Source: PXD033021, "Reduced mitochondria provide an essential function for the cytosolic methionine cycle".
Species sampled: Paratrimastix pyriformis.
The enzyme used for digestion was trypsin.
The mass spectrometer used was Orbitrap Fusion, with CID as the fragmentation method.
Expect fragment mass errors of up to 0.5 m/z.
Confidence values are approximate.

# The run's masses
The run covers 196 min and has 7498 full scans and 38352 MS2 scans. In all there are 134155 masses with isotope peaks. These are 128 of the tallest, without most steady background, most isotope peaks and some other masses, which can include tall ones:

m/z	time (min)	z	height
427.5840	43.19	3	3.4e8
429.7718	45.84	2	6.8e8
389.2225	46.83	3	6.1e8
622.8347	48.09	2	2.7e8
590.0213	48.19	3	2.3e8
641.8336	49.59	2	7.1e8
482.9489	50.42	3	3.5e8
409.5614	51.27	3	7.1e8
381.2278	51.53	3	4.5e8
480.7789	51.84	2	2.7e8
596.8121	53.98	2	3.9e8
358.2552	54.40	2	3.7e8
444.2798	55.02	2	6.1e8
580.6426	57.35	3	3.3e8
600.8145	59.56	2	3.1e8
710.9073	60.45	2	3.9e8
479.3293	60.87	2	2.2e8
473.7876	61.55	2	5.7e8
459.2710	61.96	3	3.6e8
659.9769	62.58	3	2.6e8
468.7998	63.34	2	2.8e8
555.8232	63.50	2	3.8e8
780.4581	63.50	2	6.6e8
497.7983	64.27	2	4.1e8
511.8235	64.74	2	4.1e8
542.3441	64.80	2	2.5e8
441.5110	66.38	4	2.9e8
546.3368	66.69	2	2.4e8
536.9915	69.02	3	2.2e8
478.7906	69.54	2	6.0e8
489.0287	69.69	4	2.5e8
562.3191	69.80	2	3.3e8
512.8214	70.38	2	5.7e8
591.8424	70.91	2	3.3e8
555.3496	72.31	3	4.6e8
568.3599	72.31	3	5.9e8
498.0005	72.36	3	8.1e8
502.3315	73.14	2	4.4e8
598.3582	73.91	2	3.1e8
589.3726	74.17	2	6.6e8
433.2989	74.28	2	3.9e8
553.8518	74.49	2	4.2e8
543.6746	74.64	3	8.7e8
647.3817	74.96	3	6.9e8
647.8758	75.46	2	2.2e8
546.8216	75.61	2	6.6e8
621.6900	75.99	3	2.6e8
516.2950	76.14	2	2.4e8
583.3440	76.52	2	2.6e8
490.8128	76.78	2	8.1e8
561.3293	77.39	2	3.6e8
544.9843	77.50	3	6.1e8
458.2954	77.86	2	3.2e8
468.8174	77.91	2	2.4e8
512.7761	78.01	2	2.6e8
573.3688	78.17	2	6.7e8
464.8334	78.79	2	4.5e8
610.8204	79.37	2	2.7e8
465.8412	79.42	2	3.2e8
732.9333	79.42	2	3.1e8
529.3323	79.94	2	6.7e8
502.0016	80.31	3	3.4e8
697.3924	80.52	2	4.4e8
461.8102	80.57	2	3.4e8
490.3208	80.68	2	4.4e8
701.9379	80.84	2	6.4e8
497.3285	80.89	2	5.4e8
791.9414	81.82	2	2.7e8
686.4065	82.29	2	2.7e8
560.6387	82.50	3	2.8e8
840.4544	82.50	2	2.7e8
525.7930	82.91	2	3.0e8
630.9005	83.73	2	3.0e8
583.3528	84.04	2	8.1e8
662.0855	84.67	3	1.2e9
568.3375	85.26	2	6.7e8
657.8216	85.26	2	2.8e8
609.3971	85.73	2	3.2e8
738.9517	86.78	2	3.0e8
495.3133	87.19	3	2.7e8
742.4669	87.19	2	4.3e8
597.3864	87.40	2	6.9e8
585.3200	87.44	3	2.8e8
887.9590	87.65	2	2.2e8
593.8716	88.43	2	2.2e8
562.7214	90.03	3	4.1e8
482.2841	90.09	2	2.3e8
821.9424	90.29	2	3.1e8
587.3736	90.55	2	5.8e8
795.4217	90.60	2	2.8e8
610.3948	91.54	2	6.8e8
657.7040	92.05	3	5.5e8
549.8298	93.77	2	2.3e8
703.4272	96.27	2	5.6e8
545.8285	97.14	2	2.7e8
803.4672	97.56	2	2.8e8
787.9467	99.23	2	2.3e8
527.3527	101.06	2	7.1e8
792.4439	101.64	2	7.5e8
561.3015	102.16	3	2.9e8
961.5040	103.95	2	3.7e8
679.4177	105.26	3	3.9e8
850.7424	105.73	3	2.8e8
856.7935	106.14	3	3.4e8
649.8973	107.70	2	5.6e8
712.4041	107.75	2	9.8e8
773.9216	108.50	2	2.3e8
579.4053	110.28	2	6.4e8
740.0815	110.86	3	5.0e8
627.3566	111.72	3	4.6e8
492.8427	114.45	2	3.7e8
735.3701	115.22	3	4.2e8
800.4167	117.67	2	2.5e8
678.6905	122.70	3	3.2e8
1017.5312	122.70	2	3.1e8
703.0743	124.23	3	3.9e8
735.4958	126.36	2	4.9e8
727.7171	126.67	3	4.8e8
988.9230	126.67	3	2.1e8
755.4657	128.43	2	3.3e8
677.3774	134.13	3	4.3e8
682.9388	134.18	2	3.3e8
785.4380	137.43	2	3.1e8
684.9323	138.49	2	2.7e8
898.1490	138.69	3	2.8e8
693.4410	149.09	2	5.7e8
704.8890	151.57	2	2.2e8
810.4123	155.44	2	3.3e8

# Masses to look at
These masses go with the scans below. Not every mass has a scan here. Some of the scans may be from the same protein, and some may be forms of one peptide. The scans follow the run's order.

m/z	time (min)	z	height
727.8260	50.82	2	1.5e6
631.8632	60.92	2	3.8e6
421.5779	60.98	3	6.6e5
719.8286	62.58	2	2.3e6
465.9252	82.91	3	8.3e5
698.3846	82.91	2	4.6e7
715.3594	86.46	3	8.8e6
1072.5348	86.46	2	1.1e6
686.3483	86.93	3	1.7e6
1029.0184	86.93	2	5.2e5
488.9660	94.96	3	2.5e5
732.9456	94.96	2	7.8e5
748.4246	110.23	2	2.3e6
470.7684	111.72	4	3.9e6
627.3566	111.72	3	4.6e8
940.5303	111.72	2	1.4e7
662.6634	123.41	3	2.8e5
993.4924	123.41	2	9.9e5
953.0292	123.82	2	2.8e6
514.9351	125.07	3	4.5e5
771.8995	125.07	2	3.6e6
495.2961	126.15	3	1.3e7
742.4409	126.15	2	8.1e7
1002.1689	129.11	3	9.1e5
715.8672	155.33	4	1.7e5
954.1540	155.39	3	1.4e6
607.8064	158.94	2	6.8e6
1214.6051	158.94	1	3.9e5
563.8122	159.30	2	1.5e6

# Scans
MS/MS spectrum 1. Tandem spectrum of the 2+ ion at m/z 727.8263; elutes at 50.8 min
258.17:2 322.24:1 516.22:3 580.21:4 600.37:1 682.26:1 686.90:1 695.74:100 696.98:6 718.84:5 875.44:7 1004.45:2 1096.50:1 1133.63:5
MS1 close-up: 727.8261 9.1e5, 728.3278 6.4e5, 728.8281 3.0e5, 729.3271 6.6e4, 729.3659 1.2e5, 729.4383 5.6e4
Interpretation: (+229.16)-EGALC(+57.02)DEQ(+0.98)M(+15.99)R
Certainty: 0.99
Peak assignments: y2 +M(+15.99)R 322.24, y4 +EQ(+0.98) 580.21, y9 1096.50, b4 600.37, b6 +C(+57.02)D 875.44, b7 +E 1004.45, b8 +Q(+0.98) 1133.63, parent-H2O++ 718.84

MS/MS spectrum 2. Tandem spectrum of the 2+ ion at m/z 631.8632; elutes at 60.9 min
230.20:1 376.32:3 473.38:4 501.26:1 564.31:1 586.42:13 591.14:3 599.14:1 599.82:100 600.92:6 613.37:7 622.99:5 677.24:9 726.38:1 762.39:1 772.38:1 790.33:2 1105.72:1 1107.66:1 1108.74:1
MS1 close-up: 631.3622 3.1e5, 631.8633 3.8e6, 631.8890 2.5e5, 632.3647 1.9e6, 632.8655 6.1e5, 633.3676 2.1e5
Interpretation: (+229.16)-NM(+15.99)ADLPK(+229.16)
Certainty: 0.99
Peak assignments: y1 +K(+229.16) 376.32, y2 +P 473.38, y3 +L 586.42, b4 677.24, b5 +L 790.33, parent-H2O++ 622.99

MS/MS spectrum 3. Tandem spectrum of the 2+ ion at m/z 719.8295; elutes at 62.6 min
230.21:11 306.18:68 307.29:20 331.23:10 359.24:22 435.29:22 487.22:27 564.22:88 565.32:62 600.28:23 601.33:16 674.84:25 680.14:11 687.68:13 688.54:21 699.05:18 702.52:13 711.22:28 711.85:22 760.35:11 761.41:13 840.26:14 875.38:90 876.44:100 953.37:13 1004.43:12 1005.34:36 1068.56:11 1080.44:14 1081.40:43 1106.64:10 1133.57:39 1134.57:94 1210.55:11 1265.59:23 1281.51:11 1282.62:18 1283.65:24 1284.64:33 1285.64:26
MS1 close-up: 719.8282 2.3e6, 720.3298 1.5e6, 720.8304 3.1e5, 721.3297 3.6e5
Against scan 1, the neutral mass is about 15.99 Da lighter. Recurring here: that scan's b4, b6, b7 and b8. Moved by the same mass: scan 1's y2 to 306.18, y4 to 564.22, y9 to 1080.44.
Interpretation: (+229.16)-EGALC(+57.02)DEQ(+0.98)MR
Certainty: 0.99
Peak assignments: y2 +MR 306.18, y3 +Q(+0.98) 435.29, y4 +E 564.22, y9 1080.44, b1 +(+229.16)-E 359.24, b3 +GA 487.22, b4 +L 600.28, b5 +C(+57.02) 760.35, b6 +D 875.38, b7 +E 1004.43, b8 +Q(+0.98) 1133.57, a1 331.23

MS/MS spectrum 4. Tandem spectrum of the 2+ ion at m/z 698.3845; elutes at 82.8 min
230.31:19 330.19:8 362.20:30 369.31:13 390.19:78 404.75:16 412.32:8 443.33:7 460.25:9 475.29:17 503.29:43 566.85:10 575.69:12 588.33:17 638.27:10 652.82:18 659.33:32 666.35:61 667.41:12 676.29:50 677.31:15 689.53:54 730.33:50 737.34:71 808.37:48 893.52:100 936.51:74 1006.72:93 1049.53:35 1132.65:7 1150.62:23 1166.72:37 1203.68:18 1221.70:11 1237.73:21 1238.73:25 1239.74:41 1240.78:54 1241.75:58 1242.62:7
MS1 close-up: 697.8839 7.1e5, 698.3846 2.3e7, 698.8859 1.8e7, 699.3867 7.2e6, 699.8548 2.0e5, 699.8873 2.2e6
Interpretation: (+229.16)-C(+57.02)LYAAQLTAR
Certainty: 0.99
Peak assignments: y4 460.25, y5 +Q 588.33, y6 +A 659.33, y7 +A 730.33, y8 +Y 893.52, y9 +L 1006.72, b1 +(+229.16)-C(+57.02) 390.19, b2 +L 503.29, b3 +Y 666.35, b4 +A 737.34, b5 +A 808.37, b6 +Q 936.51, b7 +L 1049.53, b8 +T 1150.62, b9 +A 1221.70, y4-NH3 443.33, b8-H2O 1132.65, b9-H2O 1203.68, a1 362.20, a2 475.29, a3 638.27, parent-H2O++ 689.53, b3 M+1 667.41

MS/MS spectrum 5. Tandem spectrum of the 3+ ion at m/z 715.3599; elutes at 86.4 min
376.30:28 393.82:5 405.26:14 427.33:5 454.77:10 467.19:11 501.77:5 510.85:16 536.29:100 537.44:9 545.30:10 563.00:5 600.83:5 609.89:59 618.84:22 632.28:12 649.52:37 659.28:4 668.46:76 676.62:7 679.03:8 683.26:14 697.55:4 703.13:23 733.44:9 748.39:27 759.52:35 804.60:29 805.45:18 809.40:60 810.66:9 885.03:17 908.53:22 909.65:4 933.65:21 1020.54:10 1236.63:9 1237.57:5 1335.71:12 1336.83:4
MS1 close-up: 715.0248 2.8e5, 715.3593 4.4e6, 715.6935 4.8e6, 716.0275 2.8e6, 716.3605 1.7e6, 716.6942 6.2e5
Interpretation: (+229.16)-SESVTAESSEVC(+57.02)LC(+57.02)K(+229.16)
Certainty: 0.99
Peak assignments: y1 +K(+229.16) 376.30, y2 +C(+57.02) 536.29, y3 +L 649.52, y4 +C(+57.02) 809.40, y4++ 405.26, y5 +V 908.53, y5++ 454.77, y7++ +SE 563.00, b4 632.28, b5 +T 733.44, b6 +A 804.60, b7 +E 933.65, b7++ 467.19, b8 +S 1020.54, b8++ 510.85, b10 +SE 1236.63, b10++ 618.84, b11 +V 1335.71, b11++ 668.46, b14++ +C(+57.02)LC(+57.02) 885.03, y10-H2O++ 697.55, b8-H2O++ 501.77, b9-H2O++ 545.30, b10-H2O++ 609.89, b11-H2O++ 659.28, y2 M+1 537.44, b6 M+1 805.45, y5 M+1 909.65, b10 M+1 1237.57, b11 M+1 1336.83

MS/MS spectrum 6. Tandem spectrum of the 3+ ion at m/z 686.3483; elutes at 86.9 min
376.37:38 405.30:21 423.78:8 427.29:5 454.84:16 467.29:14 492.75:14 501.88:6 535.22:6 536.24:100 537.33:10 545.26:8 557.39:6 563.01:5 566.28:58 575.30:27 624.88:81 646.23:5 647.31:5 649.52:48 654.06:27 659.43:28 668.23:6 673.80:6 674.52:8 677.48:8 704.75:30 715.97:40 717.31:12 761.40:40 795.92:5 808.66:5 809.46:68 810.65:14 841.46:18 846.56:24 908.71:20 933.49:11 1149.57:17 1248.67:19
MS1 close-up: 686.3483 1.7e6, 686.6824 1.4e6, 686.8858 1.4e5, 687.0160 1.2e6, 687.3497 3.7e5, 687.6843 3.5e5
Compared with scan 5, this peptide measures about 87.03 Da lighter. Recurring here: that scan's y1, y2, y3, y4, y4++, y5, y5++ and y7++. Moved by the same mass, divided by the ion's charge: scan 5's b4 to 545.26 (b3 here), b5 to 646.23 (b4 here), b6 to 717.31 (b5 here), b7 to 846.56 (b6 here), b7++ to 423.78 (b6++ here).
Interpretation: (+229.16)-ESVTAESSEVC(+57.02)LC(+57.02)K(+229.16)
Certainty: 0.99
Peak assignments: y1 +K(+229.16) 376.37, y2 +C(+57.02) 536.24, y3 +L 649.52, y4 +C(+57.02) 809.46, y4++ 405.30, y5 +V 908.71, y5++ 454.84, y7++ +SE 563.01, b3 +(+229.16)-ESV 545.26, b4 +T 646.23, b5 +A 717.31, b6 +E 846.56, b6++ 423.78, b7 +S 933.49, b7++ 467.29, b9 +SE 1149.57, b9++ 575.30, b10 +V 1248.67, b10++ 624.88, b11++ +C(+57.02) 704.75, b12++ +L 761.40, b8-H2O++ 501.88, b9-H2O++ 566.28, y2 M+1 537.33, y4 M+1 810.65

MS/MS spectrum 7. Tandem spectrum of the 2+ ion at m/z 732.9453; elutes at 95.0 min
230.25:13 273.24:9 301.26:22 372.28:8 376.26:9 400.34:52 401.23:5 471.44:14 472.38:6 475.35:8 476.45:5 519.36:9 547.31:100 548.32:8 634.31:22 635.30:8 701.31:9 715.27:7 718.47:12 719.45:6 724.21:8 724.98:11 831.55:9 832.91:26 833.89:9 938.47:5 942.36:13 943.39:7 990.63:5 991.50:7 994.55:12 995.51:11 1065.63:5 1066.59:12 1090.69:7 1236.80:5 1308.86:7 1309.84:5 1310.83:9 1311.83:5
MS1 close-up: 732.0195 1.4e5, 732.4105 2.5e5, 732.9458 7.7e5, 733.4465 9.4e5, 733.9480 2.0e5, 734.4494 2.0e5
Interpretation: (+229.16)-AVAYLNEVK(+229.16)
Certainty: 0.99
Peak assignments: y1 +K(+229.16) 376.26, y2 +V 475.35, y4 +NE 718.47, y5 +L 831.55, y6 +Y 994.55, y7 +A 1065.63, b1 +(+229.16)-A 301.26, b2 +V 400.34, b3 +A 471.44, b4 +Y 634.31, b7 +LNE 990.63, a1 273.24, a2 372.28, parent-H2O++ 724.21, b2 M+1 401.23, b3 M+1 472.38, b4 M+1 635.30

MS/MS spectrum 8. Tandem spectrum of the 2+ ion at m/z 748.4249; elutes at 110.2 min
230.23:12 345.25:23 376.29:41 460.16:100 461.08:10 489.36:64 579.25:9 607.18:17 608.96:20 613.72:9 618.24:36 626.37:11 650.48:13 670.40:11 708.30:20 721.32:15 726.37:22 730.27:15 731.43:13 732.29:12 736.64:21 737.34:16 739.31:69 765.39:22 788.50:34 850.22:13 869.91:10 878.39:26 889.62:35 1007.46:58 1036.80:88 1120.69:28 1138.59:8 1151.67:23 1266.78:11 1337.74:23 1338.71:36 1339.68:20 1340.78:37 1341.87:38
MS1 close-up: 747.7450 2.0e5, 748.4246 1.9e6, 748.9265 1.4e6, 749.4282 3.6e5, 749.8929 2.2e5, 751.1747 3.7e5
Interpretation: (+229.16)-DDFTGIELK(+229.16)
Certainty: 0.99
Peak assignments: y1 +K(+229.16) 376.29, y2 +L 489.36, y3 +E 618.24, y5 +GI 788.50, y6 +T 889.62, y7 +F 1036.80, y8 +D 1151.67, b1 +(+229.16)-D 345.25, b2 +D 460.16, b3 +F 607.18, b4 +T 708.30, b5 +G 765.39, b6 +I 878.39, b7 +E 1007.46, b8 +L 1120.69, a3 579.25, a5 737.34, parent-H2O++ 739.31, b2 M+1 461.08

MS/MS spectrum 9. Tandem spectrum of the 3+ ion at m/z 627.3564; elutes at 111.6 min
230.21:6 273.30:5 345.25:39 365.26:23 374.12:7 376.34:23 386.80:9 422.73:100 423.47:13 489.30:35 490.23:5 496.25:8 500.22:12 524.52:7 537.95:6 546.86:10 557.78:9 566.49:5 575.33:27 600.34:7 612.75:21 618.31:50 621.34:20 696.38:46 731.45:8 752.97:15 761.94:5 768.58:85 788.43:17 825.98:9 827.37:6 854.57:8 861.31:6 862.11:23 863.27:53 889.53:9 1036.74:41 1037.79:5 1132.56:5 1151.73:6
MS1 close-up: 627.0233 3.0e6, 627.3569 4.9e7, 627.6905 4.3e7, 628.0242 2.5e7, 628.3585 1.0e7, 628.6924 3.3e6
Relative to scan 8, the neutral mass is about 384.21 Da heavier. Shared peaks include that scan's b1, y1, y2, y3, y5, y6, y7 and y8.
Interpretation: (+229.16)-DLRDDFTGIELK(+229.16)
Certainty: 0.99
Peak assignments: y1 +K(+229.16) 376.34, y2 +L 489.30, y3 +E 618.31, y4 +I 731.45, y5 +G 788.43, y6 +T 889.53, y7 +F 1036.74, y8 +D 1151.73, y11++ +LRD 768.58, b1 +(+229.16)-D 345.25, b4++ +LRD 365.26, b5++ +D 422.73, b6++ +F 496.25, b7++ +T 546.86, b8++ +G 575.33, b10++ +IE 696.38, b11++ +L 752.97, y3-H2O 600.34, b5-NH3 827.37, b7-H2O++ 537.95, b8-NH3 1132.56, b8-H2O++ 566.49, parent-H2O+++ 621.34, y2 M+1 490.23, y7 M+1 1037.79

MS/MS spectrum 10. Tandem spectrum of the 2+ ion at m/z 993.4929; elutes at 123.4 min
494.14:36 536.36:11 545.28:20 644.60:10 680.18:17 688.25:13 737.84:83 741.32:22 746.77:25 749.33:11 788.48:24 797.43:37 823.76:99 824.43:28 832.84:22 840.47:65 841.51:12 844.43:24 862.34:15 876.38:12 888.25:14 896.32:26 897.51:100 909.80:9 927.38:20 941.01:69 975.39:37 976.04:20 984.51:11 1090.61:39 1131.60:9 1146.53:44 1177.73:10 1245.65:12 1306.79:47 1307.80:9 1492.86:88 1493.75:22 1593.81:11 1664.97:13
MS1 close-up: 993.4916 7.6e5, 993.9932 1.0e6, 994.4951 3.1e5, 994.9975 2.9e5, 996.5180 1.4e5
Interpretation: (+229.16)-ISDPVVSYSESVTAESS
Certainty: 0.99
Peak assignments: y5 494.14, y7 +SV 680.18, y9 +SE 896.32, y11 +SY 1146.53, y12 +V 1245.65, b3 +(+229.16)-ISD 545.28, b5 +PV 741.32, b6 +V 840.47, b7 +S 927.38, b8 +Y 1090.61, b9 +S 1177.73, b10 +E 1306.79, b12 +SV 1492.86, b13 +T 1593.81, b14 +A 1664.97, parent-H2O++ 984.51, b6 M+1 841.51, b10 M+1 1307.80, b12 M+1 1493.75

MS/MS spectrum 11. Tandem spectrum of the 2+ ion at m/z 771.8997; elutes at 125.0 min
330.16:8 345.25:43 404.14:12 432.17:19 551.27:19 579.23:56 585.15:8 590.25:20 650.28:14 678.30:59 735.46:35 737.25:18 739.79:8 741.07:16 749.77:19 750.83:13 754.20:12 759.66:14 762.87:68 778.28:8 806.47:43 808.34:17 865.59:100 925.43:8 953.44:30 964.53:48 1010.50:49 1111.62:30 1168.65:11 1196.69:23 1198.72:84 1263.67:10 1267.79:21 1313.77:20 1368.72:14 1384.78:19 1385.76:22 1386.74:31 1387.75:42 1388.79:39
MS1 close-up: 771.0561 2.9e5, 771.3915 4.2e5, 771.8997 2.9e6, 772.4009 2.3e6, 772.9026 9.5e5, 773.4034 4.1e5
Interpretation: (+229.16)-DSFVGAFGWATR
Certainty: 0.99
Peak assignments: y5 590.25, y6 +F 737.25, y7 +A 808.34, y8 +G 865.59, y9 +V 964.53, y10 +F 1111.62, y11 +S 1198.72, b1 +(+229.16)-D 345.25, b2 +S 432.17, b3 +F 579.23, b4 +V 678.30, b5 +G 735.46, b6 +A 806.47, b7 +F 953.44, b8 +G 1010.50, b9 +W 1196.69, b10 +A 1267.79, b11 +T 1368.72, y3-NH3 330.16, a2 404.14, a3 551.27, a4 650.28, a7 925.43, a9 1168.65, parent-H2O++ 762.87

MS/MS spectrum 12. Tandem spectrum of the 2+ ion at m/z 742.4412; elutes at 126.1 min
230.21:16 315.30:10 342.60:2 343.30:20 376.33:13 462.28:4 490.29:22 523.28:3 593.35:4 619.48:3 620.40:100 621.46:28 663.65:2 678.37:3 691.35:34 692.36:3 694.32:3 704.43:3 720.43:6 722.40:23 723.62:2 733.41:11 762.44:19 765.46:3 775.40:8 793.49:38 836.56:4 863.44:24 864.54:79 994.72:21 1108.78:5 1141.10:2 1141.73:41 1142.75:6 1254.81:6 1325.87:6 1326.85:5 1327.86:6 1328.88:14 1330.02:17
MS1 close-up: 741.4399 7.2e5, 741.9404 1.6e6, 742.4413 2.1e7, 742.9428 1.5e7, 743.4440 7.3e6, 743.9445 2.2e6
Interpretation: (+229.16)-IFMTAAPFK(+229.16)
Certainty: 0.99
Peak assignments: y1 +K(+229.16) 376.33, y2 +F 523.28, y3 +P 620.40, y4 +A 691.35, y5 +A 762.44, y6 +T 863.44, y7 +M 994.72, y8 +F 1141.73, b1 +(+229.16)-I 343.30, b2 +F 490.29, b4 +MT 722.40, b5 +A 793.49, b6 +A 864.54, b8 +PF 1108.78, b4-H2O 704.43, b5-H2O 775.40, a1 315.30, a2 462.28, a3 593.35, a5 765.46, a6 836.56, parent-H2O++ 733.41, y4 M+1 692.36, y8 M+1 1142.75

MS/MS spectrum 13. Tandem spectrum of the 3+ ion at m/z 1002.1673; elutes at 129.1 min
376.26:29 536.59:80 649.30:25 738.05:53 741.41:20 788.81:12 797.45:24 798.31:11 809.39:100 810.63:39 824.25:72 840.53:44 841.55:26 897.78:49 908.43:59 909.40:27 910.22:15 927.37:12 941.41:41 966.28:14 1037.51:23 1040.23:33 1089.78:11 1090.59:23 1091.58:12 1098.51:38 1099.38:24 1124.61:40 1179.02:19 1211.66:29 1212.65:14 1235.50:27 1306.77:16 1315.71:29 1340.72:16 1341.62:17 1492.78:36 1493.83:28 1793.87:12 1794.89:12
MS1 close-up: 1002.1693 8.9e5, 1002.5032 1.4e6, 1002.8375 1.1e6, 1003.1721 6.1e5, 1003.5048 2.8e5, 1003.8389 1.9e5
Against scan 5, this peptide measures about 860.42 Da heavier. Shared peaks include that scan's y1, y3, y4 and y5. Moved by the same mass, divided by the ion's charge: that scan's b4 to 1492.78 (b12 here), b7 to 1793.87 (b15 here), b7++ to 897.78 (b15++ here), b8++ to 941.41 (b16++ here), b11++ to 1098.51 (b19++ here).
Interpretation: (+229.16)-ISDPVVSYSESVTAESSEVC(+57.02)LC(+57.02)K(+229.16)
Certainty: 0.99
Peak assignments: y1 +K(+229.16) 376.26, y3 +LC(+57.02) 649.30, y4 +C(+57.02) 809.39, y5 +V 908.43, y6 +E 1037.51, y7 +S 1124.61, y8 +S 1211.66, y9 +E 1340.72, b5 741.41, b6 +V 840.53, b8 +SY 1090.59, b12 1492.78, b15 +TAE 1793.87, b15++ 897.78, b16++ +S 941.41, b19++ +SEV 1098.51, b20++ +C(+57.02) 1179.02, b21++ +L 1235.50, b12-H2O++ 738.05, b14-H2O++ 824.25, b19-H2O++ 1089.78, b13++ or y12-H2O++ 797.45, b10 or b22-NH3++ 1306.77, b6 M+1 841.55, y5 M+1 909.40, b8 M+1 1091.58, y8 M+1 1212.65, b12 M+1 1493.83, b15 M+1 1794.89

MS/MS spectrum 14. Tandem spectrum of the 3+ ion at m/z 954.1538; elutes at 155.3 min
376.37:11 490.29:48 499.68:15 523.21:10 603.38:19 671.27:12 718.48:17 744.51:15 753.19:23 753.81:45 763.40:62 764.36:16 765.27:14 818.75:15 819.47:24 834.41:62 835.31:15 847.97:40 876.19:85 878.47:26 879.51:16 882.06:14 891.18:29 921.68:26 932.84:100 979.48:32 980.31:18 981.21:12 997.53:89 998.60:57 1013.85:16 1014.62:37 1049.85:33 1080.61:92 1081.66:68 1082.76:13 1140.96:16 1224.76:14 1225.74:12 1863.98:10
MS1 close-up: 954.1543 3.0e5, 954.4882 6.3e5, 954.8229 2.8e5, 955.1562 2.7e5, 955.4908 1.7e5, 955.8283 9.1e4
Interpretation: (+229.16)-FLC(+57.02)DITTPQEAMGGIYAC(+57.02)LNK(+229.16)
Certainty: 0.99
Peak assignments: y1 +K(+229.16) 376.37, y3 +LN 603.38, y4 +C(+57.02) 763.40, y5 +A 834.41, y6 +Y 997.53, y9 +GGI 1224.76, y14++ 891.18, b5 878.47, b6 +T 979.48, b7 +T 1080.61, b11++ 753.81, b12++ +M 818.75, b14++ +GG 876.19, b15 +I 1863.98, b15++ 932.84, b16++ +Y 1013.85, b17++ +A 1049.85, y14-H2O++ 882.06, b11-H2O++ 744.51, y2 or b2 490.29, y4 M+1 764.36, y5 M+1 835.31, b5 M+1 879.51, b6 M+1 980.31, y6 M+1 998.60, b7 M+1 1081.66, y9 M+1 1225.74

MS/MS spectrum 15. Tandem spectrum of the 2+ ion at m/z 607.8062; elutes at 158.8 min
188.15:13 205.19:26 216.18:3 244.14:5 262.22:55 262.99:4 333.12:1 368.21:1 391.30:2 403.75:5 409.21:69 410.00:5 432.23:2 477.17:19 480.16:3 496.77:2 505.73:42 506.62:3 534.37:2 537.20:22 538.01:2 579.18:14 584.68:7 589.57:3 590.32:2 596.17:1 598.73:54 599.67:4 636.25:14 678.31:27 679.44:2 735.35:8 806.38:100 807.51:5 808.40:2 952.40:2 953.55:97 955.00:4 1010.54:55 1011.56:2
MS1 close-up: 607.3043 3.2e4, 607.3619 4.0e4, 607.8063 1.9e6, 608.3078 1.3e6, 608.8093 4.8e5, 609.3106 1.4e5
Compared with scan 11, the neutral mass is about 328.19 Da lighter. Shared peaks include scan 11's b2, b3, b4, b5, b6, b7 and b8. Shifted by that mass: scan 11's y5 to 262.22 (y2 here), y6 to 409.21 (y3 here), y7 to 480.16 (y4 here), y8 to 537.20 (y5 here), y9 to 636.25 (y6 here).
Interpretation: (+229.16)-DSFVGAFGW
Certainty: 0.99
Peak assignments: y1 +W 205.19, y2 +G 262.22, y3 +F 409.21, y4 +A 480.16, y5 +G 537.20, y6 +V 636.25, b2 +(+229.16)-DS 432.23, b3 +F 579.18, b4 +V 678.31, b5 +G 735.35, b6 +A 806.38, b7 +F 953.55, b8 +G 1010.54, y2-H2O 244.14, parent-H2O++ 598.73, y5 M+1 538.01, b4 M+1 679.44, b6 M+1 807.51, b8 M+1 1011.56

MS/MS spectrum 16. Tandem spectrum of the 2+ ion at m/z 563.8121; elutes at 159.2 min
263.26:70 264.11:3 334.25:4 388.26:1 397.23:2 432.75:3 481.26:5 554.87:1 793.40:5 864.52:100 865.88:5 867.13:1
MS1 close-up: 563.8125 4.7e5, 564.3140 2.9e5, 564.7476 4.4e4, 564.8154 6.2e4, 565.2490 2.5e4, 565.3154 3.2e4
Compared with scan 12, this peptide measures about 357.26 Da lighter. Recurring here: that scan's b5 and b6. Shifted by that mass: scan 12's y3 to 263.26 (y2 here), y4 to 334.25 (y3 here).
Interpretation: (+229.16)-IFMTAAPF
Certainty: 0.80
Peak assignments: y2 +PF 263.26, y3 +A 334.25, b5 793.40, b6 +A 864.52

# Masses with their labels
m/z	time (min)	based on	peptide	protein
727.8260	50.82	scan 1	(+229.16)-EGALC(+57.02)DEQ(+0.98)M(+15.99)R	Elongation factor 2 (A0ABQ8UCI6)
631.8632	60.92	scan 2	(+229.16)-NM(+15.99)ADLPK(+229.16)	Elongation factor 2 (A0ABQ8UCI6)
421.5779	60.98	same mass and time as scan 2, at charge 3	(+229.16)-NM(+15.99)ADLPK(+229.16)	Elongation factor 2 (A0ABQ8UCI6)
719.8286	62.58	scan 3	(+229.16)-EGALC(+57.02)DEQ(+0.98)MR	Elongation factor 2 (A0ABQ8UCI6)
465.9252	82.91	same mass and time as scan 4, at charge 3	(+229.16)-C(+57.02)LYAAQLTAR	Elongation factor 2 (A0ABQ8UCI6)
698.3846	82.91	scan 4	(+229.16)-C(+57.02)LYAAQLTAR	Elongation factor 2 (A0ABQ8UCI6)
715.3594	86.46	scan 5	(+229.16)-SESVTAESSEVC(+57.02)LC(+57.02)K(+229.16)	Elongation factor 2 (A0ABQ8UCI6)
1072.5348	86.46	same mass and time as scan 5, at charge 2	(+229.16)-SESVTAESSEVC(+57.02)LC(+57.02)K(+229.16)	Elongation factor 2 (A0ABQ8UCI6)
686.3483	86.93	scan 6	(+229.16)-ESVTAESSEVC(+57.02)LC(+57.02)K(+229.16)	Elongation factor 2 (A0ABQ8UCI6)
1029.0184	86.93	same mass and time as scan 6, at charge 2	(+229.16)-ESVTAESSEVC(+57.02)LC(+57.02)K(+229.16)	Elongation factor 2 (A0ABQ8UCI6)
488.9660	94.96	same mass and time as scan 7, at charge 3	(+229.16)-AVAYLNEVK(+229.16)	Elongation factor 2 (A0ABQ8UCI6)
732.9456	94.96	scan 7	(+229.16)-AVAYLNEVK(+229.16)	Elongation factor 2 (A0ABQ8UCI6)
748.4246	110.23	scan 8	(+229.16)-DDFTGIELK(+229.16)	Elongation factor 2 (A0ABQ8UCI6)
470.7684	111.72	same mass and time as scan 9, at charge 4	(+229.16)-DLRDDFTGIELK(+229.16)	Elongation factor 2 (A0ABQ8UCI6)
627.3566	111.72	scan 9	(+229.16)-DLRDDFTGIELK(+229.16)	Elongation factor 2 (A0ABQ8UCI6)
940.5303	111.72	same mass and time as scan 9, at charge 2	(+229.16)-DLRDDFTGIELK(+229.16)	Elongation factor 2 (A0ABQ8UCI6)
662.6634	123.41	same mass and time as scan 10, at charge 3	(+229.16)-ISDPVVSYSESVTAESS	Elongation factor 2 (A0ABQ8UCI6)
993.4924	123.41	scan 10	(+229.16)-ISDPVVSYSESVTAESS	Elongation factor 2 (A0ABQ8UCI6)
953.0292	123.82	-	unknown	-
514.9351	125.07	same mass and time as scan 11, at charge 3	(+229.16)-DSFVGAFGWATR	Elongation factor 2 (A0ABQ8UCI6)
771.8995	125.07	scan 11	(+229.16)-DSFVGAFGWATR	Elongation factor 2 (A0ABQ8UCI6)
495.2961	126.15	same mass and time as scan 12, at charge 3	(+229.16)-IFMTAAPFK(+229.16)	Elongation factor 2 (A0ABQ8UCI6)
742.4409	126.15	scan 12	(+229.16)-IFMTAAPFK(+229.16)	Elongation factor 2 (A0ABQ8UCI6)
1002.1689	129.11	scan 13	(+229.16)-ISDPVVSYSESVTAESSEVC(+57.02)LC(+57.02)K(+229.16)	Elongation factor 2 (A0ABQ8UCI6)
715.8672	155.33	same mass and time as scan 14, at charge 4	(+229.16)-FLC(+57.02)DITTPQEAMGGIYAC(+57.02)LNK(+229.16)	Elongation factor 2 (A0ABQ8UCI6)
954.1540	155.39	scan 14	(+229.16)-FLC(+57.02)DITTPQEAMGGIYAC(+57.02)LNK(+229.16)	Elongation factor 2 (A0ABQ8UCI6)
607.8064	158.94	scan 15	(+229.16)-DSFVGAFGW	Elongation factor 2 (A0ABQ8UCI6)
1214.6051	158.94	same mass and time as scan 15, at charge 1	(+229.16)-DSFVGAFGW	Elongation factor 2 (A0ABQ8UCI6)
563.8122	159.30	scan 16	(+229.16)-IFMTAAPF (uncertain)	Elongation factor 2 (A0ABQ8UCI6), if the peptide is right

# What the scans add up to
- Scans 1, 2, 3, 4, 5, 6, 7, 8, 9, 10, 11, 12, 13, 14 and 15: 14 peptides of Elongation factor 2 (PAPYR_8680, A0ABQ8UCI6). These scans cover residues 557-563, 604-638, 646-654, 712-742, 772-781 and 789-809 of its 902 residues. Scan 16 may belong here too.